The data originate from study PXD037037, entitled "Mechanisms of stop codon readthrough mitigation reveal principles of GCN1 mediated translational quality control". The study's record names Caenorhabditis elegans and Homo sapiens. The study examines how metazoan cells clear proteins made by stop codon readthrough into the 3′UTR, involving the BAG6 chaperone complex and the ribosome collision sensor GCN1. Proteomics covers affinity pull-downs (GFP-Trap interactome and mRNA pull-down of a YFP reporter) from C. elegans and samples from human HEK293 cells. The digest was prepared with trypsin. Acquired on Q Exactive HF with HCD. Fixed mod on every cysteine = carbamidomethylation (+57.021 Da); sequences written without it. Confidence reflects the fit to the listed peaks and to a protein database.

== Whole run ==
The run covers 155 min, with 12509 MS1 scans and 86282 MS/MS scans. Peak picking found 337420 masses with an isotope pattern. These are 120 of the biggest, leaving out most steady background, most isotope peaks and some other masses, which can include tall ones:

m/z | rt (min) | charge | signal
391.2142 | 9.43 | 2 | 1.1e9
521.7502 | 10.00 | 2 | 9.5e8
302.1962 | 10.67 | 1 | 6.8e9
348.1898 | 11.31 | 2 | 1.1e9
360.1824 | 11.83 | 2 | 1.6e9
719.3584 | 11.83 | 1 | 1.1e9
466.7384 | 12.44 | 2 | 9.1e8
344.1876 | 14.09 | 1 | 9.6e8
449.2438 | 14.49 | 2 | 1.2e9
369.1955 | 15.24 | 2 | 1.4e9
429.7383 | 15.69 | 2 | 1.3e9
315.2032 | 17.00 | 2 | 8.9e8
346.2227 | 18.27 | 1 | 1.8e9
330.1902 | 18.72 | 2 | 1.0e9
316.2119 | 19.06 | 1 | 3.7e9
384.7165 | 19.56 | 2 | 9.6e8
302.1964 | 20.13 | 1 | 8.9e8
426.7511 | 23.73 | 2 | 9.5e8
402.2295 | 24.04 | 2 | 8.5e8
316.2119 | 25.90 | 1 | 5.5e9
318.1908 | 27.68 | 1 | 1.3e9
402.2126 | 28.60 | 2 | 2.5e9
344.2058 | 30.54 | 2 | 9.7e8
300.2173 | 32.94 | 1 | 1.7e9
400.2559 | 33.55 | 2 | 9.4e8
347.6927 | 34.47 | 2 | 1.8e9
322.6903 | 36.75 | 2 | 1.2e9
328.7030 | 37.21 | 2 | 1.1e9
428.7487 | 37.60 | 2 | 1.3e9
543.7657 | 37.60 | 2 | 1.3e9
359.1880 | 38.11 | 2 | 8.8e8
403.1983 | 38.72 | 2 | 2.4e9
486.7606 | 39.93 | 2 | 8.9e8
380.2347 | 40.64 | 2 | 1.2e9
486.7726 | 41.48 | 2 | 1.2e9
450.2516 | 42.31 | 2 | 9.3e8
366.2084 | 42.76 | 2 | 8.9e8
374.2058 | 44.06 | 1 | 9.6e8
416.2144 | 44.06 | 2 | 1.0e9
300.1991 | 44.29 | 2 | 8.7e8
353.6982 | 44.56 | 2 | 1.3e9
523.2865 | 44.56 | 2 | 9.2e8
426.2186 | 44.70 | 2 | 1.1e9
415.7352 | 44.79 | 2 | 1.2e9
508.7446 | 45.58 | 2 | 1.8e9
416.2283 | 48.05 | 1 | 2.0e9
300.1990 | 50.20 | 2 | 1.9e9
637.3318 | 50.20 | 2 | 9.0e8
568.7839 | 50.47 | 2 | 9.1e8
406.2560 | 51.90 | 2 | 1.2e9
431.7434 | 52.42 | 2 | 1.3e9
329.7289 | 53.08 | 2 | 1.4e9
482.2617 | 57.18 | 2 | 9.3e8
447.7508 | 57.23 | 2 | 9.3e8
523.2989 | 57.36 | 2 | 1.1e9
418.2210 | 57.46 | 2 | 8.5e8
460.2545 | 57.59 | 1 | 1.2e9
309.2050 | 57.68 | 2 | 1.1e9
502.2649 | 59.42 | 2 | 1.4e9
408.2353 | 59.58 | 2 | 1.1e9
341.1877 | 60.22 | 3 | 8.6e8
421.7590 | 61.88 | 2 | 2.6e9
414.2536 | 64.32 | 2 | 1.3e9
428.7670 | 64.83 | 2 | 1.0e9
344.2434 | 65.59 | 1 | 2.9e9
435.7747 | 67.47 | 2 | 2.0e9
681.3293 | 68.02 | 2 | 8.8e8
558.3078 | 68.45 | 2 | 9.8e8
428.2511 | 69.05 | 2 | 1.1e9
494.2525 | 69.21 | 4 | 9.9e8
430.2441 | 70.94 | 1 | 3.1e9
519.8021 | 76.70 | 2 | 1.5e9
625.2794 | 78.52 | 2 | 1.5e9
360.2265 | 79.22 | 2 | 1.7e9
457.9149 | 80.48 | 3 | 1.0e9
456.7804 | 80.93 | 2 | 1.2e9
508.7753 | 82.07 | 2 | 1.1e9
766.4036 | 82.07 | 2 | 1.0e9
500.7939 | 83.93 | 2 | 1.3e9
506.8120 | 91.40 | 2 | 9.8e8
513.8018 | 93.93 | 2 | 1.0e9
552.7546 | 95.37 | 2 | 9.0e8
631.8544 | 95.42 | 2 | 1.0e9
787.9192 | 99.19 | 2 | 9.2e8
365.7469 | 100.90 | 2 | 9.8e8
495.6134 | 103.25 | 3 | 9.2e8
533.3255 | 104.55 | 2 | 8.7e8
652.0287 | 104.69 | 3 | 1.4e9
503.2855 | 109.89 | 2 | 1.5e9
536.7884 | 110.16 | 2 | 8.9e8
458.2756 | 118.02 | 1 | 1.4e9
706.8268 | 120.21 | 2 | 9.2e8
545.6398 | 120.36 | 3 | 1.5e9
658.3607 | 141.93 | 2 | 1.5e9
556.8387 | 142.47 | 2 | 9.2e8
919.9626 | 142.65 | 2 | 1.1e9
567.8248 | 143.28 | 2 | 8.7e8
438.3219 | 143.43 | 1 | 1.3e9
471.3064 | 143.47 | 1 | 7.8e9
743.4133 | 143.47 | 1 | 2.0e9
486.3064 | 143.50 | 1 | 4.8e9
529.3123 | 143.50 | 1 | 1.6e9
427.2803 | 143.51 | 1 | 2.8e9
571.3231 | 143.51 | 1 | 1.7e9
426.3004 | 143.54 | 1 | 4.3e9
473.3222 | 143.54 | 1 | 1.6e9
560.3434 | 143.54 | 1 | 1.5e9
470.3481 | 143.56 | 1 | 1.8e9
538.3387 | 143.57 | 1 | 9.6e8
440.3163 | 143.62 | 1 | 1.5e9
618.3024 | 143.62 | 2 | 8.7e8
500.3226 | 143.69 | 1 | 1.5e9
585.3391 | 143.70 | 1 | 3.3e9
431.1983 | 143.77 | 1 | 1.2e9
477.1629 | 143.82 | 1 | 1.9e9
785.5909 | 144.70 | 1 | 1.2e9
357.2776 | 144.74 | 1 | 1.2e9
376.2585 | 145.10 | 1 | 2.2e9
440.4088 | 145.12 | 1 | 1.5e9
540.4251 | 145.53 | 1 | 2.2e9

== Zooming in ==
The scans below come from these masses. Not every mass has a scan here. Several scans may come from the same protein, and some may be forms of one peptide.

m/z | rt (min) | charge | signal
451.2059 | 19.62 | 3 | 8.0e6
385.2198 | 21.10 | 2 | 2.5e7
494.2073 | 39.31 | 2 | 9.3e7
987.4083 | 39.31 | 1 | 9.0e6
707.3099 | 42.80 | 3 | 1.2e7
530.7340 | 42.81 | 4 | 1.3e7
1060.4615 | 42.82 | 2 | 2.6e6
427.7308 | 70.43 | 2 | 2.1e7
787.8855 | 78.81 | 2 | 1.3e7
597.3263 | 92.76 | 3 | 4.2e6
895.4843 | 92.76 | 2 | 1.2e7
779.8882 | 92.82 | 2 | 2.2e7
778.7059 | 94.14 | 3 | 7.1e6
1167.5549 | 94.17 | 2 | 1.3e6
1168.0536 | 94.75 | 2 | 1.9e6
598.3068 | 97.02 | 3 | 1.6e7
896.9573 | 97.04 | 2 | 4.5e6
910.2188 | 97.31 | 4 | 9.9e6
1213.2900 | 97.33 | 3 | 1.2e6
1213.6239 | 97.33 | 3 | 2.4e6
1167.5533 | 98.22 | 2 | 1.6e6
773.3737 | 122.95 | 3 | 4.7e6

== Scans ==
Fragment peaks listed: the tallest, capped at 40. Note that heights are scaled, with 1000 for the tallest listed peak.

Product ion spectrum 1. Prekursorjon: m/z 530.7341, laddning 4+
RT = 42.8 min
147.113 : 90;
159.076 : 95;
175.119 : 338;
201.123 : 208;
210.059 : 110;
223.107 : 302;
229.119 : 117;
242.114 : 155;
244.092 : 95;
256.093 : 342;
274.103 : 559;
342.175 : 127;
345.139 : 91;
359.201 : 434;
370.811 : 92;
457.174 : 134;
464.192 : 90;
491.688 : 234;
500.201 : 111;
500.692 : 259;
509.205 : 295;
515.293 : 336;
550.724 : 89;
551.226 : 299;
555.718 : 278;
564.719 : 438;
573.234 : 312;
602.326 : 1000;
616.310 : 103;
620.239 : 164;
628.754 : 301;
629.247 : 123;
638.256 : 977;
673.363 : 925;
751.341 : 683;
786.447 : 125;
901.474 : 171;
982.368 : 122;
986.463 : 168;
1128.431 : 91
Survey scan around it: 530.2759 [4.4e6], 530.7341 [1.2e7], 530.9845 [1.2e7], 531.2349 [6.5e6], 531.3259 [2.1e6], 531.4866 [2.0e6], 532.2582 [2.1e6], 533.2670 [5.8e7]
Peak labels: 175.119: y(1); 464.192: y(3); 551.226: y(4); 638.256: y(5); 751.341: y(6); 457.174: b(8)++; 500.692: b(9)++; 1128.431: b(10); 564.719: b(10)++; 628.754: b(11)++; 982.368: b(9)-H2O; 491.688: b(9)-H2O++; 555.718: b(10)-H2O++; 223.107: a(2); 201.123: int. LS; 256.093: int. TDG-H2O; 274.103: int. TDG
ID: SYDHHTDGSQQILSSCQ(deam)R
Confidence: 99%
Could also be: none

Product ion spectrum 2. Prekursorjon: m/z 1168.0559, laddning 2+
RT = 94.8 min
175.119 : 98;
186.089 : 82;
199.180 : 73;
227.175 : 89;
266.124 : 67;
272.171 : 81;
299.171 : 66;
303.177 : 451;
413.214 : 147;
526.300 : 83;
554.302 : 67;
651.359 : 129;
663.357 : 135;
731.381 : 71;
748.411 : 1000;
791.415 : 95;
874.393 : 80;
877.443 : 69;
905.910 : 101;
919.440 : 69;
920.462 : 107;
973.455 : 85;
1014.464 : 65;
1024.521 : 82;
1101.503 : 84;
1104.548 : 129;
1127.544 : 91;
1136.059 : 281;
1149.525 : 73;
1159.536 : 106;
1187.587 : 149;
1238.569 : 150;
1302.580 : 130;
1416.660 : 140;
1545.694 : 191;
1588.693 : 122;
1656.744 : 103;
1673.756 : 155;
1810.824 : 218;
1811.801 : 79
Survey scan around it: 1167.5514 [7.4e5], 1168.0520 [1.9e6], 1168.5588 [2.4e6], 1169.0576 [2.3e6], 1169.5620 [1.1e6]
Peak labels: 175.119: y(1); 303.177: y(2); 227.175: b(2); 973.455: y(8)-CH4SO; 1101.503: y(9)-CH4SO; 1238.569: y(10)-CH4SO; 199.180: a(2)
ID: LIYESQNAIHQVM(ox)QNMDQR with an M+1 precursor
Confidence: 50%
Could also be: LIYESQNAIH(ox)QVMQNMDQR with an M+1 precursor (20%); LIYESQNAIHQVMQNM(ox)DQR with an M+1 precursor (15%)
Too few site-determining ions to place the modification firmly.

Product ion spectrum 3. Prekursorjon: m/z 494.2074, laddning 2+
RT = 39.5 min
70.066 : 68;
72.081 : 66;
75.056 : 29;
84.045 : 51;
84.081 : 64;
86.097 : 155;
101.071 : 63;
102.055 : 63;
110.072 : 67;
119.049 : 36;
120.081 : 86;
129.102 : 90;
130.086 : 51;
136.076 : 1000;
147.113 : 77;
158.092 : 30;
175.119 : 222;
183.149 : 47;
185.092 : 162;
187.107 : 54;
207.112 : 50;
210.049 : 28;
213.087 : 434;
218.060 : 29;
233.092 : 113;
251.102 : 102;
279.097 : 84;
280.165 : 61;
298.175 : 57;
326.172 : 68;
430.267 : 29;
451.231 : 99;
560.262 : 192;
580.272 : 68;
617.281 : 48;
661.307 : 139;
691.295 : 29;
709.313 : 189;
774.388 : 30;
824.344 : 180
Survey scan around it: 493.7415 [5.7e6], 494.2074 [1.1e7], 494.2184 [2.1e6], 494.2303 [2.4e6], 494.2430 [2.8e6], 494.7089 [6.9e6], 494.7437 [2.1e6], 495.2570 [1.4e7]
Peak labels: 175.119: y(1); 451.231: y(3); 580.272: y(4); 709.313: y(5); 824.344: y(6); 279.097: b(2); 158.092: y(1)-NH3; 251.102: a(2); 84.045: imm. E-H2O; 102.055: imm. E; 120.081: imm. F; 136.076: imm. Y
ID: YDEEFER
Confidence: 99%
Could also be: none

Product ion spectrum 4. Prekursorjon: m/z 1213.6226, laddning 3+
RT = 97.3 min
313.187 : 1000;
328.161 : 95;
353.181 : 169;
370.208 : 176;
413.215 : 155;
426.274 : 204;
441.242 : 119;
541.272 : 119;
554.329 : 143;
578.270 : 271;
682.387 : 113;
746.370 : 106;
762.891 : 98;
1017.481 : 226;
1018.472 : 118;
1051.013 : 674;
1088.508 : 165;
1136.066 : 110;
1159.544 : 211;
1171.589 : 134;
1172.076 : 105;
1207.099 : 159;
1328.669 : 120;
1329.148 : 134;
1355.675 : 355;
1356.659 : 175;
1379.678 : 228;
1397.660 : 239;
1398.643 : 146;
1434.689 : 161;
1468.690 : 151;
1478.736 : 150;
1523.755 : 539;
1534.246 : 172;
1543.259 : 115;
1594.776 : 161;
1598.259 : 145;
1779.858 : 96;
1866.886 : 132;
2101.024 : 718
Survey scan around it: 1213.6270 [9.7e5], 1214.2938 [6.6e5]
Peak labels: 413.215: y(3); 541.272: y(4); 1017.481: y(9); 1088.508: y(10); 1159.544: y(11); 1355.675: y(13); 1523.755: y(15); 1594.776: y(16); 1779.858: y(19); 1866.886: y(20); 2101.024: y(22); 1051.013: y(22)++; 1136.066: y(24)++; 1171.589: y(25)++; 1207.099: y(26)++; 1328.669: y(29)++; 1478.736: y(32)++; 313.187: b(3); 426.274: b(4); 554.329: b(5); 682.387: b(6); 1434.689: y(31)-NH3++; 1534.246: y(33)-NH3++; 1598.259: y(34)-NH3++; 328.161: int. QQA; 370.208: int. QIQ; 441.242: int. AQIQ
ID: LAQIQQAQTSGVAAAVPHSGGAAPAPVAAGGSFQQHEK with an M+1 precursor
Confidence: 98%
Could also be: none

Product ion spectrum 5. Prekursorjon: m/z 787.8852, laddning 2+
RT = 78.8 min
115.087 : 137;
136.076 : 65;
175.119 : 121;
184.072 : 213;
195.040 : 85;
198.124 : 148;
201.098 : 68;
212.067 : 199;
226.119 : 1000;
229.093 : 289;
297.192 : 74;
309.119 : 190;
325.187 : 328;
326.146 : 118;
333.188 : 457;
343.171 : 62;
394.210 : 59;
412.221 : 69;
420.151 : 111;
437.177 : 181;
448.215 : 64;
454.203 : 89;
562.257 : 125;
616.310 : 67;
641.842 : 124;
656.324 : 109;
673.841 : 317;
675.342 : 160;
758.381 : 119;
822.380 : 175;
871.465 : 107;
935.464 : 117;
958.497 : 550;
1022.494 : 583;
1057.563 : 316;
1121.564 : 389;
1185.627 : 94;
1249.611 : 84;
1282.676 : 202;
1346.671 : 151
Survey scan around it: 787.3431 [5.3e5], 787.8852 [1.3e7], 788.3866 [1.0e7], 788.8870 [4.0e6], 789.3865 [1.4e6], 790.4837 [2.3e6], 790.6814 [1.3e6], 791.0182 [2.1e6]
Peak labels: 175.119: y(1); 333.188: y(3); 448.215: y(4); 562.257: y(5); 675.342: y(6); 822.380: y(7); 935.464: y(8); 1022.494: y(9); 1121.564: y(10); 1249.611: y(11); 1346.671: y(12); 673.841: y(12)++; 229.093: b(2); 326.146: b(3); 454.203: b(4); 758.381: y(7)-CH4SO; 871.465: y(8)-CH4SO; 958.497: y(9)-CH4SO; 1057.563: y(10)-CH4SO; 1185.627: y(11)-CH4SO; 616.310: y(11)-H2O++; 1282.676: y(12)-CH4SO; 641.842: y(12)-CH4SO++; 212.067: b(2)-NH3; 309.119: b(3)-NH3; 437.177: b(4)-NH3; 201.098: a(2); 198.124: int. PQ-CO; 226.119: int. PQ; 325.187: int. PQV; 412.221: int. PQVS
ID: NNPQVSLM(ox)LNDGTR
Confidence: 99%
Could also be: none

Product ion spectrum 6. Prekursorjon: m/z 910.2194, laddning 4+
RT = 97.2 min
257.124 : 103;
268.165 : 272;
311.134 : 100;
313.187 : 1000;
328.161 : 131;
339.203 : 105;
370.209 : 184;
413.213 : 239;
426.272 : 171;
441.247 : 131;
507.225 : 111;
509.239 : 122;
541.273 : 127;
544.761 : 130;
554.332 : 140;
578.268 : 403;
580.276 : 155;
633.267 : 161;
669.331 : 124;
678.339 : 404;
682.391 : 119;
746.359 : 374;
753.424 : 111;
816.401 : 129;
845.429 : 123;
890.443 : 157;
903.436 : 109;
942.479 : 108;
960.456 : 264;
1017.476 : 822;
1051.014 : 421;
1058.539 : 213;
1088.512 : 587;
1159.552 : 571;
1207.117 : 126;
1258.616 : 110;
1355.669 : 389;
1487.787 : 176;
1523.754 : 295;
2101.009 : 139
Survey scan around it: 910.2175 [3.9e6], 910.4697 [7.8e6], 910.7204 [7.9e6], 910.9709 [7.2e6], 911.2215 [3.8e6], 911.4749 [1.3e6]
Peak labels: 413.213: y(3); 541.273: y(4); 669.331: y(5); 816.401: y(6); 903.436: y(7); 960.456: y(8); 1017.476: y(9); 509.239: y(9)++; 1088.512: y(10); 544.761: y(10)++; 1159.552: y(11); 580.276: y(11)++; 1258.616: y(12); 1355.669: y(13); 678.339: y(13)++; 1523.754: y(15); 890.443: y(19)++; 2101.009: y(22); 1051.014: y(22)++; 1207.117: y(26)++; 313.187: b(3); 426.272: b(4); 554.332: b(5); 682.391: b(6); 753.424: b(7); 257.124: int. QQ; 268.165: int. AVP; 328.161: int. QQA; 339.203: int. AAVP; 370.209: int. QIQ; 441.247: int. AQIQ
ID: LAQIQQAQTSGVAAAVPHSGGAAPAPVAAGGSFQQHEK
Confidence: 99%
Could also be: none

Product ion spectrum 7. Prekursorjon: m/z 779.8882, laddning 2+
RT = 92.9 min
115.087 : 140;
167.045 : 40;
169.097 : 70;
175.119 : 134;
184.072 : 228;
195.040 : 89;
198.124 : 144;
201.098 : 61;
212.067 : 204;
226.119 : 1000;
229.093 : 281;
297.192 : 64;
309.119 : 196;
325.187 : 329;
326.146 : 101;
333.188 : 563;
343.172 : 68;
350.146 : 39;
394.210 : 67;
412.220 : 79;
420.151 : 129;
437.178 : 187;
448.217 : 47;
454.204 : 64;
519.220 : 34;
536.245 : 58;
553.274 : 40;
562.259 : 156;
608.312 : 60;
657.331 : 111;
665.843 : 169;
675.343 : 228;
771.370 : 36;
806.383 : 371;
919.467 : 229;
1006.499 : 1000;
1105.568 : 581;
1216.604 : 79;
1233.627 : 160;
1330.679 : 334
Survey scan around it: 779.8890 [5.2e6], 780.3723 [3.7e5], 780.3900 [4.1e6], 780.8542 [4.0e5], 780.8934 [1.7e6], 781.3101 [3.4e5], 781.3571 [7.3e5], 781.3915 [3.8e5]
Relative to scan 5, this peptide measures about 15.99 Da lighter. Recurring here: that scan's b(2), b(3), b(4), y(1), y(3), y(4), y(5) and y(6). Shifted by that mass: scan 5's y(7) to 806.383, y(8) to 919.467, y(9) to 1006.499, y(10) to 1105.568, y(11) to 1233.627.
Peak labels: 175.119: y(1); 333.188: y(3); 448.217: y(4); 562.259: y(5); 675.343: y(6); 806.383: y(7); 919.467: y(8); 1006.499: y(9); 1105.568: y(10); 1233.627: y(11); 1330.679: y(12); 665.843: y(12)++; 229.093: b(2); 326.146: b(3); 454.204: b(4); 553.274: b(5); 657.331: y(6)-H2O; 1216.604: y(11)-NH3; 608.312: y(11)-H2O++; 212.067: b(2)-NH3; 309.119: b(3)-NH3; 437.178: b(4)-NH3; 536.245: b(5)-NH3; 201.098: a(2); 771.370: p-NH3++; 198.124: int. PQ-CO; 226.119: int. PQ; 325.187: int. PQV; 412.220: int. PQVS
ID: NNPQVSLMLNDGTR
Confidence: 99%
Could also be: none

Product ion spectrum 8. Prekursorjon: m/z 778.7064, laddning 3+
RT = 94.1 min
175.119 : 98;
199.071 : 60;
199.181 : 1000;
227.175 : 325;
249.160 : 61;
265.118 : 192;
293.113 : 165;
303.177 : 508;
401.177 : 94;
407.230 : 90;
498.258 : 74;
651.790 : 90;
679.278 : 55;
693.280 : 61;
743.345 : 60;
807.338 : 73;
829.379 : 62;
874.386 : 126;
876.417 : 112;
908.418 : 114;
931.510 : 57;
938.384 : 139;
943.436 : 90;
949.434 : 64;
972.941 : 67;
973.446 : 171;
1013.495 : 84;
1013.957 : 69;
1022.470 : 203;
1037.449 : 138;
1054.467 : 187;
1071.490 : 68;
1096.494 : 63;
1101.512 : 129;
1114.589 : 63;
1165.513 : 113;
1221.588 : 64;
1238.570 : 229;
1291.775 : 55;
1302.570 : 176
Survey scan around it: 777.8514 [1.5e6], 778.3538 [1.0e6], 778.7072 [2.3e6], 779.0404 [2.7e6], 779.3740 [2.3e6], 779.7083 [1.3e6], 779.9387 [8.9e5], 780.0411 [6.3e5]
Peak labels: 175.119: y(1); 303.177: y(2); 679.278: y(5); 807.338: y(6); 938.384: y(7); 1037.449: y(8); 1165.513: y(9); 1302.570: y(10); 651.790: y(10)++; 908.418: y(15)++; 972.941: y(16)++; 1054.467: y(17)++; 227.175: b(2); 401.177: y(3)-NH3; 743.345: y(6)-CH4SO; 874.386: y(7)-CH4SO; 1101.512: y(9)-CH4SO; 1238.570: y(10)-CH4SO; 876.417: y(15)-CH4SO++; 1022.470: y(17)-CH4SO++; 1071.490: b(18)-H2O++; 199.181: a(2); 265.118: int. YE-CO; 293.113: int. YE
ID: LIYESQNAIHQVMQNM(ox)DQR
Confidence: 98%
Could also be: none

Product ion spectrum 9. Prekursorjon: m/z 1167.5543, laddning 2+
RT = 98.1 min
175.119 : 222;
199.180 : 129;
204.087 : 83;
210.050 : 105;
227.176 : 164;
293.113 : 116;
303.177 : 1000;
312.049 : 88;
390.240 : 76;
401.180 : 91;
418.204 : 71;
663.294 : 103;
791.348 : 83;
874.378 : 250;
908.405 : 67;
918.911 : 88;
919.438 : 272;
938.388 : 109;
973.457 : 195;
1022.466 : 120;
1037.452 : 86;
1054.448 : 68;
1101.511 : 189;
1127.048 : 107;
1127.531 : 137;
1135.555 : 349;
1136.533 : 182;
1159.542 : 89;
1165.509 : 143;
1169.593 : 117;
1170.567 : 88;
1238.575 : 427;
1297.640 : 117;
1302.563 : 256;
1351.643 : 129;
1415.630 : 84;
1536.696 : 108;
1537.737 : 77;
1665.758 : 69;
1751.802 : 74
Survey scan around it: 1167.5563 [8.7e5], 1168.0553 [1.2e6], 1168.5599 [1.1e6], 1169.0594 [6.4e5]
Same neutral mass as scan 8, at another charge, but 4 min later. A modification may sit on another residue here, which would move the fragments between the two sites. The peaks in common include that scan's y(1), y(2), y(7), y(8), y(9), y(10), y(15)++ and y(17)++.
Peak labels: 175.119: y(1); 303.177: y(2); 418.204: y(3); 663.294: y(5); 791.348: y(6); 938.388: y(7); 1037.452: y(8); 1165.509: y(9); 1302.563: y(10); 1415.630: y(11); 908.405: y(15)++; 1054.448: y(17)++; 227.176: b(2); 390.240: b(3); 919.438: b(8); 1169.593: b(10); 1297.640: b(11); 401.180: y(3)-NH3; 874.378: y(7)-CH4SO; 973.457: y(8)-CH4SO; 1101.511: y(9)-CH4SO; 1238.575: y(10)-CH4SO; 1351.643: y(11)-CH4SO; 1022.466: y(17)-CH4SO++; 199.180: a(2); 1135.555: p-CH4SO++; 293.113: int. YE
ID: LIYESQNAIHQVM(ox)QNMDQR
Confidence: 99%
Could also be: none

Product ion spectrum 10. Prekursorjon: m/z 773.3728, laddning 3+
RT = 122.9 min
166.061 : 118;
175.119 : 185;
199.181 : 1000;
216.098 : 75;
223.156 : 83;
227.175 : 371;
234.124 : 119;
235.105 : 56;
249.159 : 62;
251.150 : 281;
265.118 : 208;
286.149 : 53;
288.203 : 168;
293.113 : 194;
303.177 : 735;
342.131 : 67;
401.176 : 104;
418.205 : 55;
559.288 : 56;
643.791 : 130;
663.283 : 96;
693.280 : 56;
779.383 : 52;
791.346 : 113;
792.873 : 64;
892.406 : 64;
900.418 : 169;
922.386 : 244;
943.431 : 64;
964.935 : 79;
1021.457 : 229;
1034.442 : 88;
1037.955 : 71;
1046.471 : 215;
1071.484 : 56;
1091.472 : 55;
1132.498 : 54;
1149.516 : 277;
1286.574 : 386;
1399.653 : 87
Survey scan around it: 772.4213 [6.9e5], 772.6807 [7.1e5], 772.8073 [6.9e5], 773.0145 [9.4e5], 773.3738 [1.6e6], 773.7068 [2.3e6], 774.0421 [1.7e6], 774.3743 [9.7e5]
Relative to scan 9, the neutral mass is about 16.00 Da lighter. Shared peaks include that scan's b(2), y(1), y(2), y(3), y(5) and y(6). Shifted by that mass: that scan's y(7) to 922.386, y(8) to 1021.457, y(9) to 1149.516, y(10) to 1286.574, y(11) to 1399.653.
Peak labels: 175.119: y(1); 303.177: y(2); 418.205: y(3); 663.283: y(5); 791.346: y(6); 922.386: y(7); 1021.457: y(8); 1149.516: y(9); 1286.574: y(10); 643.791: y(10)++; 1399.653: y(11); 792.873: y(13)++; 900.418: y(15)++; 964.935: y(16)++; 1046.471: y(17)++; 227.175: b(2); 286.149: y(2)-NH3; 401.176: y(3)-NH3; 1132.498: y(9)-NH3; 1037.955: y(17)-NH3++; 199.181: a(2); 216.098: int. SQ; 223.156: int. IH-CO; 251.150: int. IH; 265.118: int. YE-CO; 293.113: int. YE
ID: LIYESQNAIHQVMQNMDQR
Confidence: 99%
Could also be: none

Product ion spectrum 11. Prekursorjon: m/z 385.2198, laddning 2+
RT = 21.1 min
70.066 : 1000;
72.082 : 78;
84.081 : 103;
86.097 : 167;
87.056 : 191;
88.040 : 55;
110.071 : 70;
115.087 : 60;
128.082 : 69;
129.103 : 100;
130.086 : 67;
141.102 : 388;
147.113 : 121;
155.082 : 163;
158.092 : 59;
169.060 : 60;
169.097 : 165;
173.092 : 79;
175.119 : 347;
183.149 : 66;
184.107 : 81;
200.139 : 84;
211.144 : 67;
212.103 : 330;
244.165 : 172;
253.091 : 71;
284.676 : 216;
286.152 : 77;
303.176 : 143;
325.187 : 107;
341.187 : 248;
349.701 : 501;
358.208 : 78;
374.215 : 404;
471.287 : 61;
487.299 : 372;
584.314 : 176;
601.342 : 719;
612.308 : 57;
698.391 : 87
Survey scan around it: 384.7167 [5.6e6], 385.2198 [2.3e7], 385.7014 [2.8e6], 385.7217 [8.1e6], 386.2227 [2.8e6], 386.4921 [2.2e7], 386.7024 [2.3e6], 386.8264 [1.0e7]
Peak labels: 175.119: y(1); 303.176: y(2); 374.215: y(3); 487.299: y(4); 601.342: y(5); 698.391: y(6); 349.701: y(6)++; 169.097: b(2); 158.092: y(1)-NH3; 286.152: y(2)-NH3; 584.314: y(5)-NH3; 341.187: y(6)-NH3++; 141.102: a(2); 184.107: int. PN-CO; 212.103: int. PN; 325.187: int. PNL; 70.066: imm. P; 86.097: imm. L/I; 87.056: imm. N
ID: APNLAQR
Confidence: 99%
Could also be: none

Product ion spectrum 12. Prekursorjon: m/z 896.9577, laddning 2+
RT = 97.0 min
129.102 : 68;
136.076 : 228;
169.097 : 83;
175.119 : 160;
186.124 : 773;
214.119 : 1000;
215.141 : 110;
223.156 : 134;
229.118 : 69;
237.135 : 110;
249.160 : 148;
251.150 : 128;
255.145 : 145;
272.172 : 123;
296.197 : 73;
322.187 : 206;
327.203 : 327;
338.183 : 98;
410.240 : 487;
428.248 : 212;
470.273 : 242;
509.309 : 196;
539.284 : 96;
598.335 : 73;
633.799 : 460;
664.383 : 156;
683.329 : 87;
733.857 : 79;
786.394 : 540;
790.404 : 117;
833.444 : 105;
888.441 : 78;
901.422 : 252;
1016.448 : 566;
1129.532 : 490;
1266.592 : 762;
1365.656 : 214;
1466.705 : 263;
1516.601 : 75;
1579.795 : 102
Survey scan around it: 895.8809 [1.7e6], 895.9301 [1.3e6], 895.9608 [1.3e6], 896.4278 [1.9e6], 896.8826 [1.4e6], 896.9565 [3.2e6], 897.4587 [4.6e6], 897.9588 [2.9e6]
Peak labels: 175.119: y(1); 272.172: y(2); 470.273: y(4); 598.335: y(5); 786.394: y(7); 901.422: y(8); 1016.448: y(9); 1129.532: y(10); 1266.592: y(11); 633.799: y(11)++; 1365.656: y(12); 683.329: y(12)++; 1466.705: y(13); 733.857: y(13)++; 1579.795: y(14); 790.404: y(14)++; 214.119: b(2); 327.203: b(3); 428.248: b(4); 664.383: b(6); 255.145: y(2)-NH3; 410.240: b(4)-H2O; 509.309: b(5)-H2O; 186.124: a(2); 888.441: p-NH3++; 215.141: int. LT; 223.156: int. HI-CO; 229.118: int. ID; 237.135: int. VH; 251.150: int. HI; 338.183: int. TVH
ID: NVLTVHIDDGMQPTPR
Confidence: 99%
Could also be: none

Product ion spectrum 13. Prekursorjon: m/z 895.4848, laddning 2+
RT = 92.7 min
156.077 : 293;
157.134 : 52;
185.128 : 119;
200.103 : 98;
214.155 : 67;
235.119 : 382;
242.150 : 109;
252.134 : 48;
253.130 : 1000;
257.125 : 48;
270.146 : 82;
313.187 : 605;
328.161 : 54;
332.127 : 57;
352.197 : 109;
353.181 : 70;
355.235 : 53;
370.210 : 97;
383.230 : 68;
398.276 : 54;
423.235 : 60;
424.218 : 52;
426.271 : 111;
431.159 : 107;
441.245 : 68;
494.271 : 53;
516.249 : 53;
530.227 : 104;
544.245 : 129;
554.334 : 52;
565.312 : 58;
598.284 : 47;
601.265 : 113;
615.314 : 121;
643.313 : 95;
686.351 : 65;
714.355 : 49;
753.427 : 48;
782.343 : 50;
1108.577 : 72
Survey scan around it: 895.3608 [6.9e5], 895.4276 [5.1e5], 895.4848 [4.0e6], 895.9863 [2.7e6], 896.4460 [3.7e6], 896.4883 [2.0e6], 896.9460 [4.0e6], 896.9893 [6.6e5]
Against scan 6, this peptide measures about 1847.89 Da lighter. Recurring here: scan 6's b(3), b(4), b(5) and b(7).
Peak labels: 156.077: y(1); 253.130: y(2); 352.197: y(3); 423.235: y(4); 494.271: y(5); 565.312: y(6); 1108.577: y(12); 185.128: b(2); 313.187: b(3); 426.271: b(4); 554.334: b(5); 753.427: b(7); 235.119: y(2)-H2O; 157.134: a(2); 398.276: a(4); 200.103: int. AQ; 214.155: int. QI-CO; 242.150: int. QI; 257.125: int. QQ; 328.161: int. QQA; 370.210: int. QIQ; 441.245: int. AQIQ
ID: LAQIQQAQTSGVAAAVPH
Confidence: 99%
Could also be: none

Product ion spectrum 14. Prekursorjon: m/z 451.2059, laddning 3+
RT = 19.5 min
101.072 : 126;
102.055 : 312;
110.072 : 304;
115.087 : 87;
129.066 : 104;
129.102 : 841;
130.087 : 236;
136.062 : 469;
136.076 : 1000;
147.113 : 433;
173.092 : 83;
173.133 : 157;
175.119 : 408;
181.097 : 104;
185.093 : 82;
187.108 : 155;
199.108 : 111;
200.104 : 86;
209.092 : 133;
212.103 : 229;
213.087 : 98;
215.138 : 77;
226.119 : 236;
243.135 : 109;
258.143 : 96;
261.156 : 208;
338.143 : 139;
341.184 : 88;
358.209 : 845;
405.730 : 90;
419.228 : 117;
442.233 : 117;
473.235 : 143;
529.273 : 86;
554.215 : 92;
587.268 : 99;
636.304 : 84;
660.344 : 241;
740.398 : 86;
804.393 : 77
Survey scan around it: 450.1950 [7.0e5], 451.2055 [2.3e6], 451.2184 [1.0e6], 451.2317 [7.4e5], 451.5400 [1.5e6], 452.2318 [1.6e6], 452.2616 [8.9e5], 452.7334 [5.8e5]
Peak labels: 147.113: y(1); 261.156: y(2); 358.209: y(3); 473.235: y(4); 636.304: y(5); 587.268: b(5); 129.102: y(1)-H2O; 130.087: y(1)-NH3; 341.184: y(3)-NH3; 554.215: y(9)-NH3++; 102.055: imm. E; 136.076: imm. Y
ID: VKEDDEYDPNK
Confidence: 99%
Could also be: none

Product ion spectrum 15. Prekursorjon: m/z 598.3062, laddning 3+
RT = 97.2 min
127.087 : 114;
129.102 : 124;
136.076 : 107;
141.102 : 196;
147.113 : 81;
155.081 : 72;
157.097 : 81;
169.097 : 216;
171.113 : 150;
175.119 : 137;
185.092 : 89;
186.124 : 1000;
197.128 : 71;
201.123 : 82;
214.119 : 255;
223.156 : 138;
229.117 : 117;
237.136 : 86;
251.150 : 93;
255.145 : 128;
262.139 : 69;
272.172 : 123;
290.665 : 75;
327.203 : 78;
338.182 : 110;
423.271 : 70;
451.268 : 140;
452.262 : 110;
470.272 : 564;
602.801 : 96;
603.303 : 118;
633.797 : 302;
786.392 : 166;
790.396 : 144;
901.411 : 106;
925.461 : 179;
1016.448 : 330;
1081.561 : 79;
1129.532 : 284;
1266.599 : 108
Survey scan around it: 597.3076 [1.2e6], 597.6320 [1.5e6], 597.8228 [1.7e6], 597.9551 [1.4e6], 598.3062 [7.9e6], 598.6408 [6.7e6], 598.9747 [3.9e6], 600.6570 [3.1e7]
The same neutral mass as scan 12, at another charge and at about the same time. Shared peaks include that scan's y(4), y(7), y(8), y(9), y(10), y(11), y(11)++ and y(14)++.
Peak labels: 175.119: y(1); 272.172: y(2); 470.272: y(4); 786.392: y(7); 901.411: y(8); 1016.448: y(9); 1129.532: y(10); 1266.599: y(11); 633.797: y(11)++; 790.396: y(14)++; 214.119: b(2); 327.203: b(3); 255.145: y(2)-NH3; 452.262: y(4)-H2O; 290.665: y(5)-H2O++; 186.124: a(2); 201.123: int. TV; 223.156: int. HI-CO; 229.117: int. ID; 237.136: int. VH; 251.150: int. HI; 338.182: int. TVH; 451.268: int. LTVH
ID: NVLTVHIDDGMQPTPR
Confidence: 99%
Could also be: none

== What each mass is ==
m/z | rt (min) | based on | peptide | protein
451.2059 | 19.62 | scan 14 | VKEDDEYDPNK | ile-1
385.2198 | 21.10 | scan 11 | APNLAQR | ile-1
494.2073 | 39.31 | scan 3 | YDEEFER | ile-1
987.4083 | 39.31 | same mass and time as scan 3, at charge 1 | YDEEFER | ile-1
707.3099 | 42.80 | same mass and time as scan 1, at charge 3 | SYDHHTDGSQQILSSCQ(deam)R | ile-1
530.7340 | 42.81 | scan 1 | SYDHHTDGSQQILSSCQ(deam)R | ile-1
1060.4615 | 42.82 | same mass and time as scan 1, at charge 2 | SYDHHTDGSQQILSSCQ(deam)R | ile-1
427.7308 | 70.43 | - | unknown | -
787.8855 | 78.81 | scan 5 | NNPQVSLM(ox)LNDGTR | ile-1
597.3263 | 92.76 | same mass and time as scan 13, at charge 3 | LAQIQQAQTSGVAAAVPH | ile-1
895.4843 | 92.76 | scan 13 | LAQIQQAQTSGVAAAVPH | ile-1
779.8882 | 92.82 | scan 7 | NNPQVSLMLNDGTR | ile-1
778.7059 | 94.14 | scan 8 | LIYESQNAIHQVMQNM(ox)DQR | ile-1
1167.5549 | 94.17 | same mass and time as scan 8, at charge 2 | LIYESQNAIHQVMQNM(ox)DQR | ile-1
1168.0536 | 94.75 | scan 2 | LIYESQNAIHQVM(ox)QNMDQR with an M+1 precursor (site uncertain) | ile-1
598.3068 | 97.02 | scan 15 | NVLTVHIDDGMQPTPR | ile-1
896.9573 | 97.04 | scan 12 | NVLTVHIDDGMQPTPR | ile-1
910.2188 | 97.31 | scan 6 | LAQIQQAQTSGVAAAVPHSGGAAPAPVAAGGSFQQHEK | ile-1
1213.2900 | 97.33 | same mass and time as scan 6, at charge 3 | LAQIQQAQTSGVAAAVPHSGGAAPAPVAAGGSFQQHEK | ile-1
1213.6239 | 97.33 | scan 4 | LAQIQQAQTSGVAAAVPHSGGAAPAPVAAGGSFQQHEK with an M+1 precursor | ile-1
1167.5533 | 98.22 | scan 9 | LIYESQNAIHQVM(ox)QNMDQR | ile-1
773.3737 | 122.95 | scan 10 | LIYESQNAIHQVMQNMDQR | ile-1

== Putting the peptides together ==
- Scans 1, 2, 3, 4, 5, 6, 7, 8, 9, 10, 11, 12, 13, 14 and 15: 9 peptides of ERGIC-53-like protein (ile-1, G5EDE8). These scans cover residues 36-42, 144-175, 193-208, 271-277, 297-307 and 319-375 of its 492 residues.